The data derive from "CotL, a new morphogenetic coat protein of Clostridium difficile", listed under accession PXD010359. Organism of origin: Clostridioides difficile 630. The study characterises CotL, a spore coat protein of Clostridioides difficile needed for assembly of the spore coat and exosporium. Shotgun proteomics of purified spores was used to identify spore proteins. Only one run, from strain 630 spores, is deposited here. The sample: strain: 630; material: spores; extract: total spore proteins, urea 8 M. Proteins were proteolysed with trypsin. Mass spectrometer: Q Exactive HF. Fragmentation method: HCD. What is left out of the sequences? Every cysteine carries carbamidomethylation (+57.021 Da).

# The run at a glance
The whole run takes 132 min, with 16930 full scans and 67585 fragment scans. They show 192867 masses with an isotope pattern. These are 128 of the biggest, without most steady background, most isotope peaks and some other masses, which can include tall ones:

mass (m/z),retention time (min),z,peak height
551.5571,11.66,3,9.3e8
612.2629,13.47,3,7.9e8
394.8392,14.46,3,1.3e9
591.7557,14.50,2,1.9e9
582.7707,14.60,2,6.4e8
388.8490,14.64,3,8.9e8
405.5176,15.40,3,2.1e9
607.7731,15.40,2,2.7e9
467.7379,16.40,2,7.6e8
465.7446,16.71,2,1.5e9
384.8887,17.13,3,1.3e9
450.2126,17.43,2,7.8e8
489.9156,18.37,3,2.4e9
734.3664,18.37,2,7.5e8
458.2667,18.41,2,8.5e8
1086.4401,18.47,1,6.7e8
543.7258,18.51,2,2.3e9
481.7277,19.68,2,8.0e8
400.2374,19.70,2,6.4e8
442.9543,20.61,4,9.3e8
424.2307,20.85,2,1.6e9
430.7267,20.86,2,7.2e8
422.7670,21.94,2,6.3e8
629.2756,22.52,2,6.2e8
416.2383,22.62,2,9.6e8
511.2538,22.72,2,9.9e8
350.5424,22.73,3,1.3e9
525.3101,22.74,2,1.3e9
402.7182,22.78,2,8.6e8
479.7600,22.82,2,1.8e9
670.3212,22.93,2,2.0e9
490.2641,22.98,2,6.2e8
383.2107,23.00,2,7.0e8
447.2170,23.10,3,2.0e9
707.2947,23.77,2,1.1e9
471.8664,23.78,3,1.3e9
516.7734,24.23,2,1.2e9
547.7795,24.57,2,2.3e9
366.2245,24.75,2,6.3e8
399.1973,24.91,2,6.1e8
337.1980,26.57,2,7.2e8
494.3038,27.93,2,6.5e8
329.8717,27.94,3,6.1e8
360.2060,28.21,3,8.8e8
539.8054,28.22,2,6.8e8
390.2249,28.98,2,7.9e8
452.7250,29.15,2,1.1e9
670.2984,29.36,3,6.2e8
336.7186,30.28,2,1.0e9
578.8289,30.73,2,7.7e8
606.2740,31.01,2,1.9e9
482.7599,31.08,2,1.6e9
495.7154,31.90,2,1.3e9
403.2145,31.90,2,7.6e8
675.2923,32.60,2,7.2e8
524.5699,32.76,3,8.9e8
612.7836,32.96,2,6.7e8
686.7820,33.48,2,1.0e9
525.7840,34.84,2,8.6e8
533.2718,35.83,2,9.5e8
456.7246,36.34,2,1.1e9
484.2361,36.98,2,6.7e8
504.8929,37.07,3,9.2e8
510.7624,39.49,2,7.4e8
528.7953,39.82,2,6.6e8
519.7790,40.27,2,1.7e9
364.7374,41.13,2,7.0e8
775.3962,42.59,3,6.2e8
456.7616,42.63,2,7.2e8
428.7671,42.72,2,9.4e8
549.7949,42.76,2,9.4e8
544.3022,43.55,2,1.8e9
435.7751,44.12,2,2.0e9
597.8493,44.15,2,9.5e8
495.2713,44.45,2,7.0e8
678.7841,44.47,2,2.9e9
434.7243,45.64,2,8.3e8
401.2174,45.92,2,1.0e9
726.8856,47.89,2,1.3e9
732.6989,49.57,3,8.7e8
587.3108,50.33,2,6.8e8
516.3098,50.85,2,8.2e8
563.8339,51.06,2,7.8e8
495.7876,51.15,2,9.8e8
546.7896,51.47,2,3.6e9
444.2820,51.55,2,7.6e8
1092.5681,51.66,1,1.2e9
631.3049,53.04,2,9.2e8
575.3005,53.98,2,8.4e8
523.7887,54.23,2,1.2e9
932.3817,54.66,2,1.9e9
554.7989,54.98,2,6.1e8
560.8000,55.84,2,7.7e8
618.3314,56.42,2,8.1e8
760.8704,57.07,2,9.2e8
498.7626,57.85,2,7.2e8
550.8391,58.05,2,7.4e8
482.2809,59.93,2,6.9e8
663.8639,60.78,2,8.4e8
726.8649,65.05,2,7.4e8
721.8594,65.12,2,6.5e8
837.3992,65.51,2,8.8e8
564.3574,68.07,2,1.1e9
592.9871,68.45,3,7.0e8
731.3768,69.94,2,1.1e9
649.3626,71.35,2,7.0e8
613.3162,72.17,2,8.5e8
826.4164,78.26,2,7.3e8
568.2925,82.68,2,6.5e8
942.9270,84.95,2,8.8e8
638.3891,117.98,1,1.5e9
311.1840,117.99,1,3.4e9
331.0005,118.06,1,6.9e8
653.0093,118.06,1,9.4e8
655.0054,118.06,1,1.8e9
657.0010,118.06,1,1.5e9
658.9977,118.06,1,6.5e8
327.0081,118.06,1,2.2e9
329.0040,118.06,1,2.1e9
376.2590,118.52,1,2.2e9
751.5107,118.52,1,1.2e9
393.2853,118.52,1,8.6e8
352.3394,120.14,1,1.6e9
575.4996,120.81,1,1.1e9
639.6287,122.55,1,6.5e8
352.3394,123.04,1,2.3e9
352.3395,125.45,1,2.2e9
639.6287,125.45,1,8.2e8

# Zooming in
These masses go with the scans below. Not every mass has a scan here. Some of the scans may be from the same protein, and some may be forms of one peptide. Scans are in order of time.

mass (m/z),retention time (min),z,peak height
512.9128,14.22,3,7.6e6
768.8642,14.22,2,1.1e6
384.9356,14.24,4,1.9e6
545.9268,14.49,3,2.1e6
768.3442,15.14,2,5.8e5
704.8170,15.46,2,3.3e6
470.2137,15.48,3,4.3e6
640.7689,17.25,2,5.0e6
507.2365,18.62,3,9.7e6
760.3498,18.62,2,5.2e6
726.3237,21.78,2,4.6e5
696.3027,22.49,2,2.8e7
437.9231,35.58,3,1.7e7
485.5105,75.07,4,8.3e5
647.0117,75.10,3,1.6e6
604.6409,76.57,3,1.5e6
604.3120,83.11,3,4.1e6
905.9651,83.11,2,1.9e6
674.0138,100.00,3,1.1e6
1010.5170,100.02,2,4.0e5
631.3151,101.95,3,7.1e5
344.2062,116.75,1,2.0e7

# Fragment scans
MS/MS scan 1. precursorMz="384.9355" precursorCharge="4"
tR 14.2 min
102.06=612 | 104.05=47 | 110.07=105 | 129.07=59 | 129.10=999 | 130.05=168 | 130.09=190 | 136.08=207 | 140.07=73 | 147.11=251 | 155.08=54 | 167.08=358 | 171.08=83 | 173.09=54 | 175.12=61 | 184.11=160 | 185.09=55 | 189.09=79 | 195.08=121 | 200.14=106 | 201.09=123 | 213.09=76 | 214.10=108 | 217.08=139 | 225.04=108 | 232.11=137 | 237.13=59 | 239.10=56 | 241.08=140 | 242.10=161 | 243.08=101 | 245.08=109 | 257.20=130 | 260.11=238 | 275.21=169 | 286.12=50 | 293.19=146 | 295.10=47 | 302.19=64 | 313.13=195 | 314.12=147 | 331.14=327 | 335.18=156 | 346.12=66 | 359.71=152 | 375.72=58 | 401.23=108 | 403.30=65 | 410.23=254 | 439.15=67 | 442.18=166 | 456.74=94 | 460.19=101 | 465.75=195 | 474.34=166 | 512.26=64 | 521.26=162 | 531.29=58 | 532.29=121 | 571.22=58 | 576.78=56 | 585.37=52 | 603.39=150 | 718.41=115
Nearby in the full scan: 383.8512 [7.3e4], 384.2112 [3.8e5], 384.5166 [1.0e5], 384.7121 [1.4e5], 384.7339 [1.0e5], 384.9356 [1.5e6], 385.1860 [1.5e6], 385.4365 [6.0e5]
Likeliest peptide: QMAEEETDEAKKK
Assignment confidence: 0.99
From: Trans-4-hydroxy-L-proline dehydratase (pflD, A0A031WDE4)
Peak annotations: 102.06: imm(E) | 104.05: imm(M) | 129.10: y1-H2O | 130.09: y1-NH3 | 147.11: y1 | 173.09: int. AE-CO | 189.09: int. TD-CO | 200.14: int. AK | 201.09: int. AE | 217.08: int. TD | 232.11: a2 | 242.10: b2-H2O | 243.08: b2-NH3 | 245.08: int. DE | 257.20: y2-H2O | 260.11: b2 | 275.21: y2 | 293.19: y5-H2O 2+ | 302.19: y5 2+ | 313.13: b3-H2O | 314.12: b3-NH3 | 331.14: b3 | 346.12: int. ETD | 359.71: y6 2+ | 401.23: y7-H2O 2+ | 403.30: y3 | 410.23: y7 2+ | 442.18: b4-H2O | 460.19: b4 | 465.75: y8-H2O 2+ | 474.34: y4 | 571.22: b5-H2O | 585.37: y5-H2O | 603.39: y5 | 718.41: y6

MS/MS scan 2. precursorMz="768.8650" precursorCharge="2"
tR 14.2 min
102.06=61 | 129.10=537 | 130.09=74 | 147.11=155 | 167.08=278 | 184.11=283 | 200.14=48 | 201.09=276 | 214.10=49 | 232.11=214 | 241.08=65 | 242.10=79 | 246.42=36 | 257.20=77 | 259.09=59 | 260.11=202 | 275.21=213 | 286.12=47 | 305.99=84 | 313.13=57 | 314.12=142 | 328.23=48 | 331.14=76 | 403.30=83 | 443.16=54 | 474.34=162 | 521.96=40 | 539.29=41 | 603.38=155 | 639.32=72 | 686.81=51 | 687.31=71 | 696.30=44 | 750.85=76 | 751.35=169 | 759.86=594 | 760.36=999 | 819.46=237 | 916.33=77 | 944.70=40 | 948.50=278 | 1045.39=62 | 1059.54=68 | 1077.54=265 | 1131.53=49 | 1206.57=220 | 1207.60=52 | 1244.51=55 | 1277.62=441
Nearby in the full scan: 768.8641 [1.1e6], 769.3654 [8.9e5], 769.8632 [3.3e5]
Same neutral mass as scan 1, at another charge and at about the same time. Shared peaks include scan 1's b2, b3, y1, y2, y3, y4 and y5.
Likeliest peptide: QMAEEETDEAKKK
Assignment confidence: 0.99
From: Trans-4-hydroxy-L-proline dehydratase (pflD, A0A031WDE4)
Peak annotations: 102.06: imm(E) | 129.10: y1-H2O | 130.09: y1-NH3 | 147.11: y1 | 200.14: int. AK | 201.09: int. AE | 232.11: a2 | 241.08: int. EE-H2O | 242.10: b2-H2O | 257.20: y2-H2O | 259.09: int. EE | 260.11: b2 | 275.21: y2 | 313.13: b3-H2O | 314.12: b3-NH3 | 328.23: int. AKK | 331.14: b3 | 403.30: y3 | 443.16: b4-NH3 | 474.34: y4 | 603.38: y5 | 639.32: y11 2+ | 686.81: b12-H2O 2+ | 687.31: b12-NH3 2+ | 759.86: precursor-H2O 2+ | 760.36: precursor-NH3 2+ | 819.46: y7 | 916.33: b8-H2O | 948.50: y8 | 1045.39: b9-H2O | 1059.54: y9-H2O | 1077.54: y9 | 1206.57: y10 | 1244.51: b11-H2O | 1277.62: y11

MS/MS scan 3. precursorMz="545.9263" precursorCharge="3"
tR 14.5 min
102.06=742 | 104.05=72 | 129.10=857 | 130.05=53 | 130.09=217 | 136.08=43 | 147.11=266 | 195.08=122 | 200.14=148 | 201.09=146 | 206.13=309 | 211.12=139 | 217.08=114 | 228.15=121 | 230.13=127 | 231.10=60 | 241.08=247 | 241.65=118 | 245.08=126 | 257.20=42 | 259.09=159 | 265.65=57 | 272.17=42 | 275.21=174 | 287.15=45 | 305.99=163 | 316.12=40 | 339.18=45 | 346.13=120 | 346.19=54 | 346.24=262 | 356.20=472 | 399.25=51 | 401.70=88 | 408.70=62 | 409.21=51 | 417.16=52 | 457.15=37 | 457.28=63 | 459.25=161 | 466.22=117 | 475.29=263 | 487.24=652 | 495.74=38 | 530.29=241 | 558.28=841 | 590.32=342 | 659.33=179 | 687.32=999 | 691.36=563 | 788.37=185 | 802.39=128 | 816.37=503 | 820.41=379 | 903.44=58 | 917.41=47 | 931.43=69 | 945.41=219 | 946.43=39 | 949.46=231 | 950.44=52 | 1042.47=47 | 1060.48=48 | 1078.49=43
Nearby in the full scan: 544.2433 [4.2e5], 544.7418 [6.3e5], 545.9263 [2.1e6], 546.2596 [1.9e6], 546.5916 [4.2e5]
Likeliest peptide: ARQMAEEETDEAKK
Assignment confidence: 0.99
From: Trans-4-hydroxy-L-proline dehydratase (pflD, A0A031WDE4)
Peak annotations: 102.06: imm(E) | 104.05: imm(M) | 129.10: y1-H2O | 130.09: y1-NH3 | 147.11: y1 | 200.14: int. AK | 201.09: int. AE | 211.12: b2-NH3 | 217.08: int. TD | 228.15: b2 | 231.10: int. ET | 241.08: int. EE-H2O | 245.08: int. DE | 257.20: y2-H2O | 259.09: int. EE | 275.21: y2 | 287.15: y5-NH3 2+ | 316.12: int. DEA | 339.18: b3-NH3 | 346.13: int. ETD | 346.19: y6 2+ | 346.24: y3 | 356.20: b3 | 401.70: y7-H2O 2+ | 417.16: int. TDEA | 457.28: y4-H2O | 459.25: a4 | 466.22: y8-H2O 2+ | 475.29: y4 | 487.24: b4 | 530.29: a5 | 558.28: b5 | 590.32: y5 | 659.33: a6 | 687.32: b6 | 691.36: y6 | 788.37: a7 | 802.39: y7-H2O | 816.37: b7 | 820.41: y7 | 917.41: a8 | 931.43: y8-H2O | 945.41: b8 | 949.46: y8 | 1060.48: y9-H2O | 1078.49: y9

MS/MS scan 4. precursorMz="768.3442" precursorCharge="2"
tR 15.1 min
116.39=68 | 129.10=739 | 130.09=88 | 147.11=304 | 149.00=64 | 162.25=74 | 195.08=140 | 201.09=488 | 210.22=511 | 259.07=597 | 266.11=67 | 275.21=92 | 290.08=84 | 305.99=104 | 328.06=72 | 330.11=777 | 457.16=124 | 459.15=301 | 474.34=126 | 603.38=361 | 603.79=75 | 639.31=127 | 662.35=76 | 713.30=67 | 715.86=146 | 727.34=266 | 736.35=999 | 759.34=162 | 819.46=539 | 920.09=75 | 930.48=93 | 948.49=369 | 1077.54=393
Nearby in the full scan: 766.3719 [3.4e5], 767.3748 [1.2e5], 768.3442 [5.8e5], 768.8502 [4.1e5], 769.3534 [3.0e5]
Relative to scan 1, the neutral mass is about 1.04 Da lighter. Recurring here: scan 1's y1, y2, y4 and y5. Shifted by that mass: that scan's b2 to 259.07, b3 to 330.11, b4 to 459.15.
Likeliest peptide: [Gln->pyro-Glu]-QM[Oxidation]AEEETDEAKKK
Assignment confidence: 0.90
From: Trans-4-hydroxy-L-proline dehydratase (pflD, A0A031WDE4)
Peak annotations: 129.10: y1-H2O | 130.09: y1-NH3 | 147.11: y1 | 195.08: b2-CH4SO | 201.09: int. AE | 259.07: b2 | 266.11: b3-CH4SO | 275.21: y2 | 330.11: b3 | 459.15: b4 | 474.34: y4 | 603.38: y5 | 603.79: y10 2+ | 639.31: y11 2+ | 736.35: precursor-CH4SO 2+ | 759.34: precursor-H2O 2+ | 819.46: y7 | 930.48: y8-H2O | 948.49: y8 | 1077.54: y9

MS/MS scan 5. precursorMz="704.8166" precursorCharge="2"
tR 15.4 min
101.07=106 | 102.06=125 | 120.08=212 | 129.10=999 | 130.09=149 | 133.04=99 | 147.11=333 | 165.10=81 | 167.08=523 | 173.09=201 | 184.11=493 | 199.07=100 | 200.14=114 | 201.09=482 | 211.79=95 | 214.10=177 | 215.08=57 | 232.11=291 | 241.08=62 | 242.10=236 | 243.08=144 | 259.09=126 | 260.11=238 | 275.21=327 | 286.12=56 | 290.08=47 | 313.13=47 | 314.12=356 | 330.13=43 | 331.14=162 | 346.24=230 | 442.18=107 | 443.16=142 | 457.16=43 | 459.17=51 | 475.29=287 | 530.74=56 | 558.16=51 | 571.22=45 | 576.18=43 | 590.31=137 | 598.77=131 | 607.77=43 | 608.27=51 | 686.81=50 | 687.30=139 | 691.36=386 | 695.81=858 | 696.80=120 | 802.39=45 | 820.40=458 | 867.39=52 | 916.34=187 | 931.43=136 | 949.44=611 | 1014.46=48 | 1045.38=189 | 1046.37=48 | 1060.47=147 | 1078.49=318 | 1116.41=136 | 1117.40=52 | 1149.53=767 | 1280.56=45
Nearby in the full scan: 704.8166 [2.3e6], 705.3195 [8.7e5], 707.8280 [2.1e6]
Relative to scan 1, the neutral mass is about 128.09 Da lighter. The peaks in common include scan 1's b2, b3, y1 and y2. Moved by the same mass: scan 1's y4 to 346.24 (y3 here), y5 to 475.29 (y4 here), y6 to 590.31 (y5 here).
Likeliest peptide: QMAEEETDEAKK
Assignment confidence: 0.99
From: Trans-4-hydroxy-L-proline dehydratase (pflD, A0A031WDE4)
Peak annotations: 101.07: a1 | 102.06: imm(E) | 129.10: y1-H2O | 130.09: y1-NH3 | 147.11: y1 | 173.09: int. AE-CO | 200.14: int. AK | 201.09: int. AE | 232.11: a2 | 241.08: int. EE-H2O | 242.10: b2-H2O | 243.08: b2-NH3 | 259.09: int. EE | 260.11: b2 | 275.21: y2 | 313.13: b3-H2O | 314.12: b3-NH3 | 330.13: int. AEE | 331.14: b3 | 346.24: y3 | 442.18: b4-H2O | 443.16: b4-NH3 | 459.17: int. AEEE | 475.29: y4 | 530.74: y9-H2O 2+ | 571.22: b5-H2O | 590.31: y5 | 691.36: y6 | 695.81: precursor-H2O 2+ | 802.39: y7-H2O | 820.40: y7 | 916.34: b8-H2O | 931.43: y8-H2O | 949.44: y8 | 1045.38: b9-H2O | 1060.47: y9-H2O | 1078.49: y9 | 1116.41: b10-H2O | 1117.40: b10-NH3 | 1149.53: y10 | 1280.56: y11

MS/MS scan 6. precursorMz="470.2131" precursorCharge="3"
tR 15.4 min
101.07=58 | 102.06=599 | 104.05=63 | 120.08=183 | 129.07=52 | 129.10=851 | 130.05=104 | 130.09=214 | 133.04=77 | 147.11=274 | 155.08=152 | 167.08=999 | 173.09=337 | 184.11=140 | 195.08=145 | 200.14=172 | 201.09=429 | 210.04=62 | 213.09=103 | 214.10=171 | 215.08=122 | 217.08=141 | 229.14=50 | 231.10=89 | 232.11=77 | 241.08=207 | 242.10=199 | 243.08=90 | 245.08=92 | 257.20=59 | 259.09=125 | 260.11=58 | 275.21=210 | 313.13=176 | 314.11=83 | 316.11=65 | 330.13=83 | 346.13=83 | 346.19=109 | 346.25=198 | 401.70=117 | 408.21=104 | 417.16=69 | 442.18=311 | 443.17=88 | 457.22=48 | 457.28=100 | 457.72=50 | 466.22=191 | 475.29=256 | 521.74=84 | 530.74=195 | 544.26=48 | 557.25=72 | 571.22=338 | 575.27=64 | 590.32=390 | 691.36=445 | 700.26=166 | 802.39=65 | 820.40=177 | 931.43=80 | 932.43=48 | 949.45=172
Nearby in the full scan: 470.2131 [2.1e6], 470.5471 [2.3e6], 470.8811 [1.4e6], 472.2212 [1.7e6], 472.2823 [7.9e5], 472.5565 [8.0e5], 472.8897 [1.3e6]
The same neutral mass as scan 5, in a different charge state and at about the same time. Shared peaks include scan 5's y1, y2, y3, y4, y5, y6, y7 and y8.
Likeliest peptide: QMAEEETDEAKK
Assignment confidence: 0.99
From: Trans-4-hydroxy-L-proline dehydratase (pflD, A0A031WDE4)
Peak annotations: 101.07: a1 | 102.06: imm(E) | 104.05: imm(M) | 129.10: y1-H2O | 130.09: y1-NH3 | 147.11: y1 | 173.09: int. AE-CO | 200.14: int. AK | 201.09: int. AE | 213.09: int. ET-H2O | 217.08: int. TD | 229.14: y4-H2O 2+ | 231.10: int. ET | 232.11: a2 | 241.08: int. EE-H2O | 242.10: b2-H2O | 243.08: b2-NH3 | 245.08: int. DE | 257.20: y2-H2O | 259.09: int. EE | 260.11: b2 | 275.21: y2 | 313.13: b3-H2O | 314.11: b3-NH3 | 316.11: int. DEA | 330.13: int. AEE | 346.13: int. ETD | 346.19: y6 2+ | 346.25: y3 | 401.70: y7-H2O 2+ | 417.16: int. TDEA | 442.18: b4-H2O | 457.28: y4-H2O | 466.22: y8-H2O 2+ | 475.29: y4 | 530.74: y9-H2O 2+ | 571.22: b5-H2O | 575.27: y10 2+ | 590.32: y5 | 691.36: y6 | 700.26: b6-H2O | 802.39: y7-H2O | 820.40: y7 | 931.43: y8-H2O | 932.43: y8-NH3 | 949.45: y8

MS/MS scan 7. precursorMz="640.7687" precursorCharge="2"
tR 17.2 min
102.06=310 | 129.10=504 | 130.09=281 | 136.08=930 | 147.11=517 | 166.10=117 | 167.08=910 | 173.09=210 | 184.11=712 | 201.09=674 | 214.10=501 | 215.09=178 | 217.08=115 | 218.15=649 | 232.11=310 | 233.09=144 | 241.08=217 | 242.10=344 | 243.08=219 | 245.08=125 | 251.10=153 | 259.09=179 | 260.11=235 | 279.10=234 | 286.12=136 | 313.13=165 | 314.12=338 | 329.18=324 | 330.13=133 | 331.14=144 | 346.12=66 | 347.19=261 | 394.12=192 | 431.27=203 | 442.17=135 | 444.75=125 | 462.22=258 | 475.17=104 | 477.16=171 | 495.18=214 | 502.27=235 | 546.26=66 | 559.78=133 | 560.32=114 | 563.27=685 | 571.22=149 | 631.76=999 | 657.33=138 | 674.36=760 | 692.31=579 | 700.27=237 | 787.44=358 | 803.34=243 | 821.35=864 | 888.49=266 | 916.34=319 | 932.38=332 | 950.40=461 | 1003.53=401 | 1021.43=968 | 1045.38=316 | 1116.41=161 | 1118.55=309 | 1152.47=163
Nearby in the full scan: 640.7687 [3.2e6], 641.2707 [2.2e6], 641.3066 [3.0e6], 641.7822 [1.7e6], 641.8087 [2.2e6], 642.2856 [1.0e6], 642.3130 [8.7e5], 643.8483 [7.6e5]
Relative to scan 6, the neutral mass is about 128.09 Da lighter. The peaks in common include that scan's b2 and y1. Moved by the same mass: that scan's y3 to 218.15 (y2 here), y4 to 347.19 (y3 here), y5 to 462.22 (y4 here), y6 to 563.27 (y5 here), y7 to 692.31 (y6 here).
Likeliest peptide: QMAEEETDEAK
Assignment confidence: 0.99
From: Trans-4-hydroxy-L-proline dehydratase (pflD, A0A031WDE4)
Peak annotations: 102.06: imm(E) | 129.10: y1-H2O | 130.09: y1-NH3 | 147.11: y1 | 173.09: int. AE-CO | 201.09: int. AE | 217.08: int. TD | 218.15: y2 | 232.11: a2 | 241.08: int. EE-H2O | 242.10: b2-H2O | 243.08: b2-NH3 | 245.08: int. DE | 259.09: int. EE | 260.11: b2 | 313.13: b3-H2O | 314.12: b3-NH3 | 329.18: y3-H2O | 330.13: int. AEE | 331.14: b3 | 346.12: int. ETD | 347.19: y3 | 442.17: b4-H2O | 462.22: y4 | 475.17: int. EETD | 563.27: y5 | 571.22: b5-H2O | 631.76: precursor-H2O 2+ | 692.31: y6 | 700.27: b6-H2O | 803.34: y7-H2O | 821.35: y7 | 916.34: b8-H2O | 932.38: y8-H2O | 950.40: y8 | 1021.43: y9 | 1045.38: b9-H2O | 1116.41: b10-H2O | 1152.47: y10
Further peaks fit a co-eluting peptide: YDDTINEQRK, charge 2, m/z 641.31; its peaks: 279.10: b2 | 394.12: b3 | 431.27: y3 | 495.18: b4 | 560.32: y4 | 787.44: y6 | 888.49: y7 | 1118.55: y9

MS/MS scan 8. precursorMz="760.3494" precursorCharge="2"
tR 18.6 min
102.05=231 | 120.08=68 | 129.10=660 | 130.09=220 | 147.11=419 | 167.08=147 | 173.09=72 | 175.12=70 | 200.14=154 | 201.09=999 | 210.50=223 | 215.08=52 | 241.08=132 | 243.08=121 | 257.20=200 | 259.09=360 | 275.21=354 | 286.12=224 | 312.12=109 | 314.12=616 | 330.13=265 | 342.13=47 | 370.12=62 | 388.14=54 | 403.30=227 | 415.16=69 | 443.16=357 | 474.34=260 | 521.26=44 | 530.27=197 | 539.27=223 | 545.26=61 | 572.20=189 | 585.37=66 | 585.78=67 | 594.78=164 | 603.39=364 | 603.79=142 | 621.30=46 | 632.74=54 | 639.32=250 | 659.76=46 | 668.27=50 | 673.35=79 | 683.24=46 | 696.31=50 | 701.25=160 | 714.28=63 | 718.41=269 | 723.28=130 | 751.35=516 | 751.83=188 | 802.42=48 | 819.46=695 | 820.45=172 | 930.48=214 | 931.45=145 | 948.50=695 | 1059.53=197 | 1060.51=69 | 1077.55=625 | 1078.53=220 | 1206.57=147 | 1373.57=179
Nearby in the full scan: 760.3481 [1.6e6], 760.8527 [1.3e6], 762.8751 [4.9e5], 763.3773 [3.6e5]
Compared with scan 4, this peptide measures about 15.99 Da lighter. Recurring here: scan 4's y2, y4, y5, y7, y8, y9, y10 2+ and y11 2+. Moved by the same mass: scan 4's b2 to 243.08, b3 to 314.12, b4 to 443.16.
Likeliest peptide: [Gln->pyro-Glu]-QMAEEETDEAKKK
Assignment confidence: 0.99
From: Trans-4-hydroxy-L-proline dehydratase (pflD, A0A031WDE4)
Peak annotations: 102.05: imm(E) | 129.10: y1-H2O | 130.09: y1-NH3 | 147.11: y1 | 173.09: int. AE-CO | 200.14: int. AK | 201.09: int. AE | 215.08: a2 | 241.08: int. EE-H2O | 243.08: b2 | 257.20: y2-H2O | 259.09: int. EE | 275.21: y2 | 286.12: a3 | 312.12: int. AEE-H2O | 314.12: b3 | 330.13: int. AEE | 370.12: int. EEE-H2O | 388.14: int. EEE | 403.30: y3 | 415.16: a4 | 443.16: b4 | 474.34: y4 | 530.27: y9-H2O 2+ | 539.27: y9 2+ | 572.20: b5 | 585.37: y5-H2O | 594.78: y10-H2O 2+ | 603.39: y5 | 603.79: y10 2+ | 639.32: y11 2+ | 683.24: b6-H2O | 701.25: b6 | 718.41: y6 | 751.35: precursor-H2O 2+ | 751.83: precursor-NH3 2+ | 802.42: y7-NH3 | 819.46: y7 | 930.48: y8-H2O | 948.50: y8 | 1059.53: y9-H2O | 1060.51: y9-NH3 | 1077.55: y9 | 1206.57: y10 | 1373.57: b12

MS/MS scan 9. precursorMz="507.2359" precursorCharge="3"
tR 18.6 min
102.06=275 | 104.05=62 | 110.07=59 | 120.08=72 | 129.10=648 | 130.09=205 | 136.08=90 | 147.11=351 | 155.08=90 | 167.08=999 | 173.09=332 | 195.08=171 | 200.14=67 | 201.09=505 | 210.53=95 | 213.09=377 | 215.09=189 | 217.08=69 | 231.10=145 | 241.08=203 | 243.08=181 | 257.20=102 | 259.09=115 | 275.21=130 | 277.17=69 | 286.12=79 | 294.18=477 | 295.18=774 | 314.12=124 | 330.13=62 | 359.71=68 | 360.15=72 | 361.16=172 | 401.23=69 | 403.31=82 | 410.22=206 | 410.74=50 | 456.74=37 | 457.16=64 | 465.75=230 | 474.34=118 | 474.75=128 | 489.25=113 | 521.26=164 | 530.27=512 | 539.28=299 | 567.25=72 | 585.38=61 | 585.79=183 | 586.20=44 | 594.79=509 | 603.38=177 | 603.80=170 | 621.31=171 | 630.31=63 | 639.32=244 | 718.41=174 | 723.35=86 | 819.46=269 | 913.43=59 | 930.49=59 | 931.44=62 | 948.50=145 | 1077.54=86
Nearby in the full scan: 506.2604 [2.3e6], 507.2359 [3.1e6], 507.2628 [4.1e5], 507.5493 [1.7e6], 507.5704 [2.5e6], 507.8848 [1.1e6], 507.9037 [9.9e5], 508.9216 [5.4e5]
The same neutral mass as scan 8, at another charge and at about the same time. The peaks in common include scan 8's y5, y6, y7, y8, y9, y9 2+, y10 2+ and y11 2+.
Likeliest peptide: [Gln->pyro-Glu]-QMAEEETDEAKKK
Assignment confidence: 0.99
From: Trans-4-hydroxy-L-proline dehydratase (pflD, A0A031WDE4)
Peak annotations: 102.06: imm(E) | 104.05: imm(M) | 129.10: y1-H2O | 130.09: y1-NH3 | 147.11: y1 | 173.09: int. AE-CO | 200.14: int. AK | 201.09: int. AE | 213.09: int. ET-H2O | 215.09: a2 | 217.08: int. TD | 231.10: int. ET | 241.08: int. EE-H2O | 243.08: b2 | 257.20: y2-H2O | 259.09: int. EE | 275.21: y2 | 286.12: a3 | 314.12: b3 | 330.13: int. AEE | 359.71: y6 2+ | 401.23: y7-H2O 2+ | 403.31: y3 | 465.75: y8-H2O 2+ | 474.34: y4 | 474.75: y8 2+ | 530.27: y9-H2O 2+ | 539.28: y9 2+ | 585.38: y5-H2O | 594.79: y10-H2O 2+ | 603.38: y5 | 603.80: y10 2+ | 630.31: y11-H2O 2+ | 639.32: y11 2+ | 718.41: y6 | 819.46: y7 | 930.49: y8-H2O | 948.50: y8 | 1077.54: y9

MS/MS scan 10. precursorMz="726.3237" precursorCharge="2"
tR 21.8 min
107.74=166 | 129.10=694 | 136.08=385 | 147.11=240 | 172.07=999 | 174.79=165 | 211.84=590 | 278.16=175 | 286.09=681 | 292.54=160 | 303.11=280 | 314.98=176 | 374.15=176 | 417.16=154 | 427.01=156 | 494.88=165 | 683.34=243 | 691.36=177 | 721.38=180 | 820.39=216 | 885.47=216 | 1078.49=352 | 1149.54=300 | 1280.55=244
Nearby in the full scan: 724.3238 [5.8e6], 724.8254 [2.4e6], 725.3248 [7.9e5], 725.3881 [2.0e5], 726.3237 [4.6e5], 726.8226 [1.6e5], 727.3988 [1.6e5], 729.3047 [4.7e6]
Compared with scan 5, this peptide measures about 43.01 Da heavier. Recurring here: scan 5's y1, y6, y7, y9, y10 and y11. Moved by the same mass: scan 5's b2 to 303.11.
Likeliest peptide: [Carbamyl]-QMAEEETDEAKK
Assignment confidence: 0.85
From: Trans-4-hydroxy-L-proline dehydratase (pflD, A0A031WDE4)
Peak annotations: 129.10: y1-H2O | 147.11: y1 | 172.07: b1 | 286.09: b2-NH3 | 303.11: b2 | 374.15: b3 | 691.36: y6 | 820.39: y7 | 1078.49: y9 | 1149.54: y10 | 1280.55: y11

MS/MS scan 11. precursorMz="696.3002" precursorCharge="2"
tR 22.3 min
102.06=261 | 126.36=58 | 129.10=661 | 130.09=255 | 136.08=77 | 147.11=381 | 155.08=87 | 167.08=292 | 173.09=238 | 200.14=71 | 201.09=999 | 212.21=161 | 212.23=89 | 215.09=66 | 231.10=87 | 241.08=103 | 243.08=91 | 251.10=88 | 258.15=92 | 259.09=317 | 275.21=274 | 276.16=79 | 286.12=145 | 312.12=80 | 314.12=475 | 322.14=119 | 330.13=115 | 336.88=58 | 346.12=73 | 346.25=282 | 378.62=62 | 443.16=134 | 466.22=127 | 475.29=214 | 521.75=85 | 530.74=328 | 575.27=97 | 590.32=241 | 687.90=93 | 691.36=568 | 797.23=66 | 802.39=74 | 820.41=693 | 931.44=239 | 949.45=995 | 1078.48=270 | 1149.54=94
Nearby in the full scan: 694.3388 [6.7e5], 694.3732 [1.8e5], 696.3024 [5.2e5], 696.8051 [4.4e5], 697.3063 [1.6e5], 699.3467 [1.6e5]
Compared with scan 6, the neutral mass is about 17.03 Da lighter. Shared peaks include that scan's y2, y3, y4, y5, y6, y7, y8 and y10 2+. Shifted by that mass: that scan's b2 to 243.08.
Likeliest peptide: [Gln->pyro-Glu]-QMAEEETDEAKK
Assignment confidence: 0.99
From: Trans-4-hydroxy-L-proline dehydratase (pflD, A0A031WDE4)
Peak annotations: 102.06: imm(E) | 129.10: y1-H2O | 130.09: y1-NH3 | 147.11: y1 | 173.09: int. AE-CO | 200.14: int. AK | 201.09: int. AE | 215.09: a2 | 231.10: int. ET | 241.08: int. EE-H2O | 243.08: b2 | 259.09: int. EE | 275.21: y2 | 286.12: a3 | 312.12: int. AEE-H2O | 314.12: b3 | 330.13: int. AEE | 346.12: int. ETD | 346.25: y3 | 443.16: b4 | 466.22: y8-H2O 2+ | 475.29: y4 | 530.74: y9-H2O 2+ | 575.27: y10 2+ | 590.32: y5 | 691.36: y6 | 802.39: y7-H2O | 820.41: y7 | 931.44: y8-H2O | 949.45: y8 | 1149.54: y10

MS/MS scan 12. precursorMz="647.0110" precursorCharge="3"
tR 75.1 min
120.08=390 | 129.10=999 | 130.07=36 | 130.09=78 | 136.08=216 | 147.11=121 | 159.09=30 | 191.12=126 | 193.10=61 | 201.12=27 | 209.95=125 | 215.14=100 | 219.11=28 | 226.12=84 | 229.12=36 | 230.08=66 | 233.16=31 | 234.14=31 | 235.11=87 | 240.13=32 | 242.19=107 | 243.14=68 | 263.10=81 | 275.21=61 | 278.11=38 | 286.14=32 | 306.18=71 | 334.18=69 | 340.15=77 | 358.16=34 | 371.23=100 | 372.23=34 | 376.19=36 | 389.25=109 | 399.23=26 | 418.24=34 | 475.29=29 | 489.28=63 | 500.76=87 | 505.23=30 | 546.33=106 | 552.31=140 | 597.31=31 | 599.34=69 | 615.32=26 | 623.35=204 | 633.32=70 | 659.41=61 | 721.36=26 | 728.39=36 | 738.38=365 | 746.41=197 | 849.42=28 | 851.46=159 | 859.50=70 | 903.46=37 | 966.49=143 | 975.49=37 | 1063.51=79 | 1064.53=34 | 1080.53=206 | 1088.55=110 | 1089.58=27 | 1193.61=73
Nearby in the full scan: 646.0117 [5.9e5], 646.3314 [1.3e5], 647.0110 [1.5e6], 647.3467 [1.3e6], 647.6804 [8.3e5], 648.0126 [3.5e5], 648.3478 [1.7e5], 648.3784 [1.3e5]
Likeliest peptide: LKELDFLNDLDAYNKK
Assignment confidence: 0.99
From: Trans-4-hydroxy-L-proline dehydratase (pflD, A0A031WDE4)
Peak annotations: 120.08: imm(F) | 129.10: y1-H2O | 130.09: y1-NH3 | 136.08: imm(Y) | 147.11: y1 | 201.12: int. LD-CO | 229.12: int. LD | 230.08: int. ND | 234.14: b4-NH3 2+ | 235.11: int. AY | 242.19: b2 | 243.14: int. NK | 263.10: int. DF | 275.21: y2 | 278.11: int. YN | 340.15: int. ELD-H2O | 358.16: int. ELD | 371.23: b3 | 372.23: y3-NH3 | 376.19: int. LDF | 389.25: y3 | 505.23: int. ELDF | 552.31: y4 | 597.31: y10 2+ | 599.34: b5 | 623.35: y5 | 721.36: y6-NH3 | 728.39: b6-H2O | 738.38: y6 | 746.41: b6 | 849.42: y14 2+ | 851.46: y7 | 859.50: b7 | 966.49: y8 | 1063.51: y9-NH3 | 1080.53: y9 | 1088.55: b9 | 1193.61: y10

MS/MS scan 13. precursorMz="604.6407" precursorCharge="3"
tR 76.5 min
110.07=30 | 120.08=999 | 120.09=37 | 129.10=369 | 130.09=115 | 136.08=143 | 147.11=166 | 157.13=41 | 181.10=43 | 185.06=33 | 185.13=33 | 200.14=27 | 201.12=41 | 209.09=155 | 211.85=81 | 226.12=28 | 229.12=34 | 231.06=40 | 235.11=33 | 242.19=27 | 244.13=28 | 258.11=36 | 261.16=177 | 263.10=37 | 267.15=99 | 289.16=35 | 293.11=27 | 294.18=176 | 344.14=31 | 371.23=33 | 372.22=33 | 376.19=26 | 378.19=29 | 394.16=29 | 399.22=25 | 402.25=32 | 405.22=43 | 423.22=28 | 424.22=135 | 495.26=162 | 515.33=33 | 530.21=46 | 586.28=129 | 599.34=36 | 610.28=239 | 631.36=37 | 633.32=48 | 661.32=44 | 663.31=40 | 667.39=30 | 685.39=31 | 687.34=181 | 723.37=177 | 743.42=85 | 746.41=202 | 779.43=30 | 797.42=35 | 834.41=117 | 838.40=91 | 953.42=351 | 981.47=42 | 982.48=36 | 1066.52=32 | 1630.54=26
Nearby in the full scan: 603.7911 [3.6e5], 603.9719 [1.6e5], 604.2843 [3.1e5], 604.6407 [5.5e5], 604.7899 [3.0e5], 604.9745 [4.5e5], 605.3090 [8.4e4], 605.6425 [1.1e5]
Against scan 12, this peptide measures about 127.11 Da lighter. Recurring here: that scan's b2, b3, b5, b6 and y1. Moved by the same mass: scan 12's y9 to 953.42 (y8 here), y10 to 1066.52 (y9 here).
Likeliest peptide: LKELDFLN[Deamidated]DLDAYNK
Assignment confidence: 0.99
From: Trans-4-hydroxy-L-proline dehydratase (pflD, A0A031WDE4)
Peak annotations: 120.08: imm(F) | 129.10: y1-H2O | 130.09: y1-NH3 | 136.08: imm(Y) | 147.11: y1 | 201.12: int. LD-CO | 229.12: int. LD | 231.06: int. N[Deamidated]D | 235.11: int. AY | 242.19: b2 | 244.13: y2-NH3 | 261.16: y2 | 263.10: int. DF | 344.14: int. LN[Deamidated]D | 371.23: b3 | 376.19: int. LDF | 424.22: y3 | 495.26: y4 | 599.34: b5 | 610.28: y5 | 723.37: y6 | 746.41: b6 | 838.40: y7 | 953.42: y8 | 1066.52: y9

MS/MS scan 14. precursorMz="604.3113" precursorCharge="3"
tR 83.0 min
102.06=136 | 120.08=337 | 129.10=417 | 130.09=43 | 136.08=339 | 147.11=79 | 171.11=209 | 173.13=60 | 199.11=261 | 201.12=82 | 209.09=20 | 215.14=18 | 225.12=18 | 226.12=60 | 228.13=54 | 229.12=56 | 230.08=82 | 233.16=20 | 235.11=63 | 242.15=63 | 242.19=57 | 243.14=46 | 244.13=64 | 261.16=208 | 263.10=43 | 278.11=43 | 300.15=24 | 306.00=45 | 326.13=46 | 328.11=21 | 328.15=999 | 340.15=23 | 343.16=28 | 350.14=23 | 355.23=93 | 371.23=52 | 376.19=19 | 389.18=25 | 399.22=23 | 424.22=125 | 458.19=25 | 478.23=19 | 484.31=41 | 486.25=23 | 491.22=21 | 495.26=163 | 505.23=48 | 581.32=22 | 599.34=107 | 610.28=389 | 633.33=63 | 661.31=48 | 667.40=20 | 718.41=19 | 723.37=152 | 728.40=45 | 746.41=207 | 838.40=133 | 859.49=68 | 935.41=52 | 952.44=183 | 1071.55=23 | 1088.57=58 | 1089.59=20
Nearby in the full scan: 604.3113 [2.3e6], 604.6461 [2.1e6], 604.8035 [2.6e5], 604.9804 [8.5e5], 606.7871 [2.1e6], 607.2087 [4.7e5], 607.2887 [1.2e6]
Relative to scan 13, this peptide measures about 0.99 Da lighter. Shared peaks include that scan's b6, y1, y2, y3, y4, y5, y6 and y7. Shifted by that mass: scan 13's y8 to 952.44.
Likeliest peptide: LKELDFLNDLDAYNK
Assignment confidence: 0.99
From: Trans-4-hydroxy-L-proline dehydratase (pflD, A0A031WDE4)
Peak annotations: 102.06: imm(E) | 120.08: imm(F) | 129.10: y1-H2O | 130.09: y1-NH3 | 136.08: imm(Y) | 147.11: y1 | 201.12: int. LD-CO | 215.14: int. EL-CO | 225.12: int. EL-H2O | 228.13: int. LN | 229.12: int. LD | 230.08: int. ND | 235.11: int. AY | 242.19: b2 | 243.14: int. EL | 244.13: y2-NH3 | 261.16: y2 | 263.10: int. DF | 278.11: int. YN | 300.15: int. LDA | 343.16: int. LND | 350.14: int. DAY | 371.23: b3 | 376.19: int. LDF | 424.22: y3 | 458.19: int. NDLD | 478.23: y4-NH3 | 484.31: b4 | 486.25: int. KELD | 495.26: y4 | 505.23: int. ELDF | 581.32: b5-H2O | 599.34: b5 | 610.28: y5 | 718.41: a6 | 723.37: y6 | 728.40: b6-H2O | 746.41: b6 | 838.40: y7 | 859.49: b7 | 935.41: y8-NH3 | 952.44: y8 | 1071.55: b9-NH3 | 1088.57: b9

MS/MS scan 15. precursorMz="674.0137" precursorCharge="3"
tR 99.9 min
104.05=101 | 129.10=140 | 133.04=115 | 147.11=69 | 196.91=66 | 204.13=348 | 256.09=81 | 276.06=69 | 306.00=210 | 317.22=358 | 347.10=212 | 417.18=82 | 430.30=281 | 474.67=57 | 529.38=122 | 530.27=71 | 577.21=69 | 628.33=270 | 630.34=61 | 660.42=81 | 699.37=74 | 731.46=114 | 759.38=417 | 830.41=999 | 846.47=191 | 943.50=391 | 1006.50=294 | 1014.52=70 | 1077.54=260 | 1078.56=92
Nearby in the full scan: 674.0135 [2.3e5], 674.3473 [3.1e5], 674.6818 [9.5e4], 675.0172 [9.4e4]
Likeliest peptide: KADLEAMAIACDAMVILGK
Assignment confidence: 0.99
From: Trans-4-hydroxy-L-proline dehydratase (pflD, A0A031WDE4)
Peak annotations: 104.05: imm(M) | 129.10: y1-H2O | 133.04: imm(C(cam)) | 147.11: y1 | 204.13: y2 | 276.06: int. CD | 317.22: y3 | 347.10: int. ACD | 417.18: int. DAMV | 430.30: y4 | 529.38: y5 | 530.27: y10-H2O 2+ | 628.33: b6 | 660.42: y6 | 731.46: y7 | 759.38: b7 | 830.41: b8 | 846.47: y8 | 943.50: b9 | 1006.50: y9 | 1014.52: b10 | 1077.54: y10

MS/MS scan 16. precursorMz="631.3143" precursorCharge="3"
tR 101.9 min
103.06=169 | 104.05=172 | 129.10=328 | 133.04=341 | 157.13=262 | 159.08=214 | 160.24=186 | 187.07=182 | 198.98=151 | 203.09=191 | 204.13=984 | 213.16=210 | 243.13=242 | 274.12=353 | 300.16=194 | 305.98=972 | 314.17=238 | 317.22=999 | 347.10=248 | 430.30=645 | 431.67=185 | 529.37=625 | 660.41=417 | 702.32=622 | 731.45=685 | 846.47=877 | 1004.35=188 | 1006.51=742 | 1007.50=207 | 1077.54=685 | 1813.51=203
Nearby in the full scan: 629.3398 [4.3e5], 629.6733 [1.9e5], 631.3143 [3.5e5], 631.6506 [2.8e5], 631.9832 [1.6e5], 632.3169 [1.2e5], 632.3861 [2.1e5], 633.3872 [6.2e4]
Against scan 15, this peptide measures about 128.10 Da lighter. Shared peaks include that scan's y3, y4, y5, y6, y7, y8, y9 and y10. Moved by the same mass: scan 15's b8 to 702.32 (b7 here).
Likeliest peptide: ADLEAMAIACDAMVILGK
Assignment confidence: 0.99
From: Trans-4-hydroxy-L-proline dehydratase (pflD, A0A031WDE4)
Peak annotations: 104.05: imm(M) | 129.10: y1-H2O | 133.04: imm(C(cam)) | 159.08: a2 | 187.07: b2 | 204.13: y2 | 243.13: int. LE | 274.12: int. AMA | 300.16: b3 | 314.17: int. LEA | 317.22: y3 | 347.10: int. ACD | 430.30: y4 | 529.37: y5 | 660.41: y6 | 702.32: b7 | 731.45: y7 | 846.47: y8 | 1006.51: y9 | 1077.54: y10

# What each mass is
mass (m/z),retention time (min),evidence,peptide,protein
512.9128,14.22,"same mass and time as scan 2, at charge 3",QMAEEETDEAKKK,pflD
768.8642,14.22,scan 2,QMAEEETDEAKKK,pflD
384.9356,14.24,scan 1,QMAEEETDEAKKK,pflD
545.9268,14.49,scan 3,ARQMAEEETDEAKK,pflD
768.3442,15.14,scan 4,[Gln->pyro-Glu]-QM[Oxidation]AEEETDEAKKK,pflD
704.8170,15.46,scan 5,QMAEEETDEAKK,pflD
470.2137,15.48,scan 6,QMAEEETDEAKK,pflD
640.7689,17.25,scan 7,QMAEEETDEAK,pflD
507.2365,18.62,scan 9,[Gln->pyro-Glu]-QMAEEETDEAKKK,pflD
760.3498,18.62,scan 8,[Gln->pyro-Glu]-QMAEEETDEAKKK,pflD
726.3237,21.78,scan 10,[Carbamyl]-QMAEEETDEAKK,pflD
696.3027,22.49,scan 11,[Gln->pyro-Glu]-QMAEEETDEAKK,pflD
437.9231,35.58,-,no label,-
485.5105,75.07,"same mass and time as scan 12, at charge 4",LKELDFLNDLDAYNKK,pflD
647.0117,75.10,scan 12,LKELDFLNDLDAYNKK,pflD
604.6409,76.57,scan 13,LKELDFLN[Deamidated]DLDAYNK,pflD
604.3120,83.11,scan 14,LKELDFLNDLDAYNK,pflD
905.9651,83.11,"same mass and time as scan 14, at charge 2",LKELDFLNDLDAYNK,pflD
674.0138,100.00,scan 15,KADLEAMAIACDAMVILGK,pflD
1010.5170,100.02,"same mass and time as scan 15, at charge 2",KADLEAMAIACDAMVILGK,pflD
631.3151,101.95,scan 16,ADLEAMAIACDAMVILGK,pflD
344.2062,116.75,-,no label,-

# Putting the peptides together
- Scans 1, 2, 3, 4, 5, 6, 7, 8, 9, 10, 11, 12, 13, 14, 15 and 16: 8 peptides of Trans-4-hydroxy-L-proline dehydratase (pflD, A0A031WDE4). These scans cover residues 183-216 and 222-236 of its 789 residues.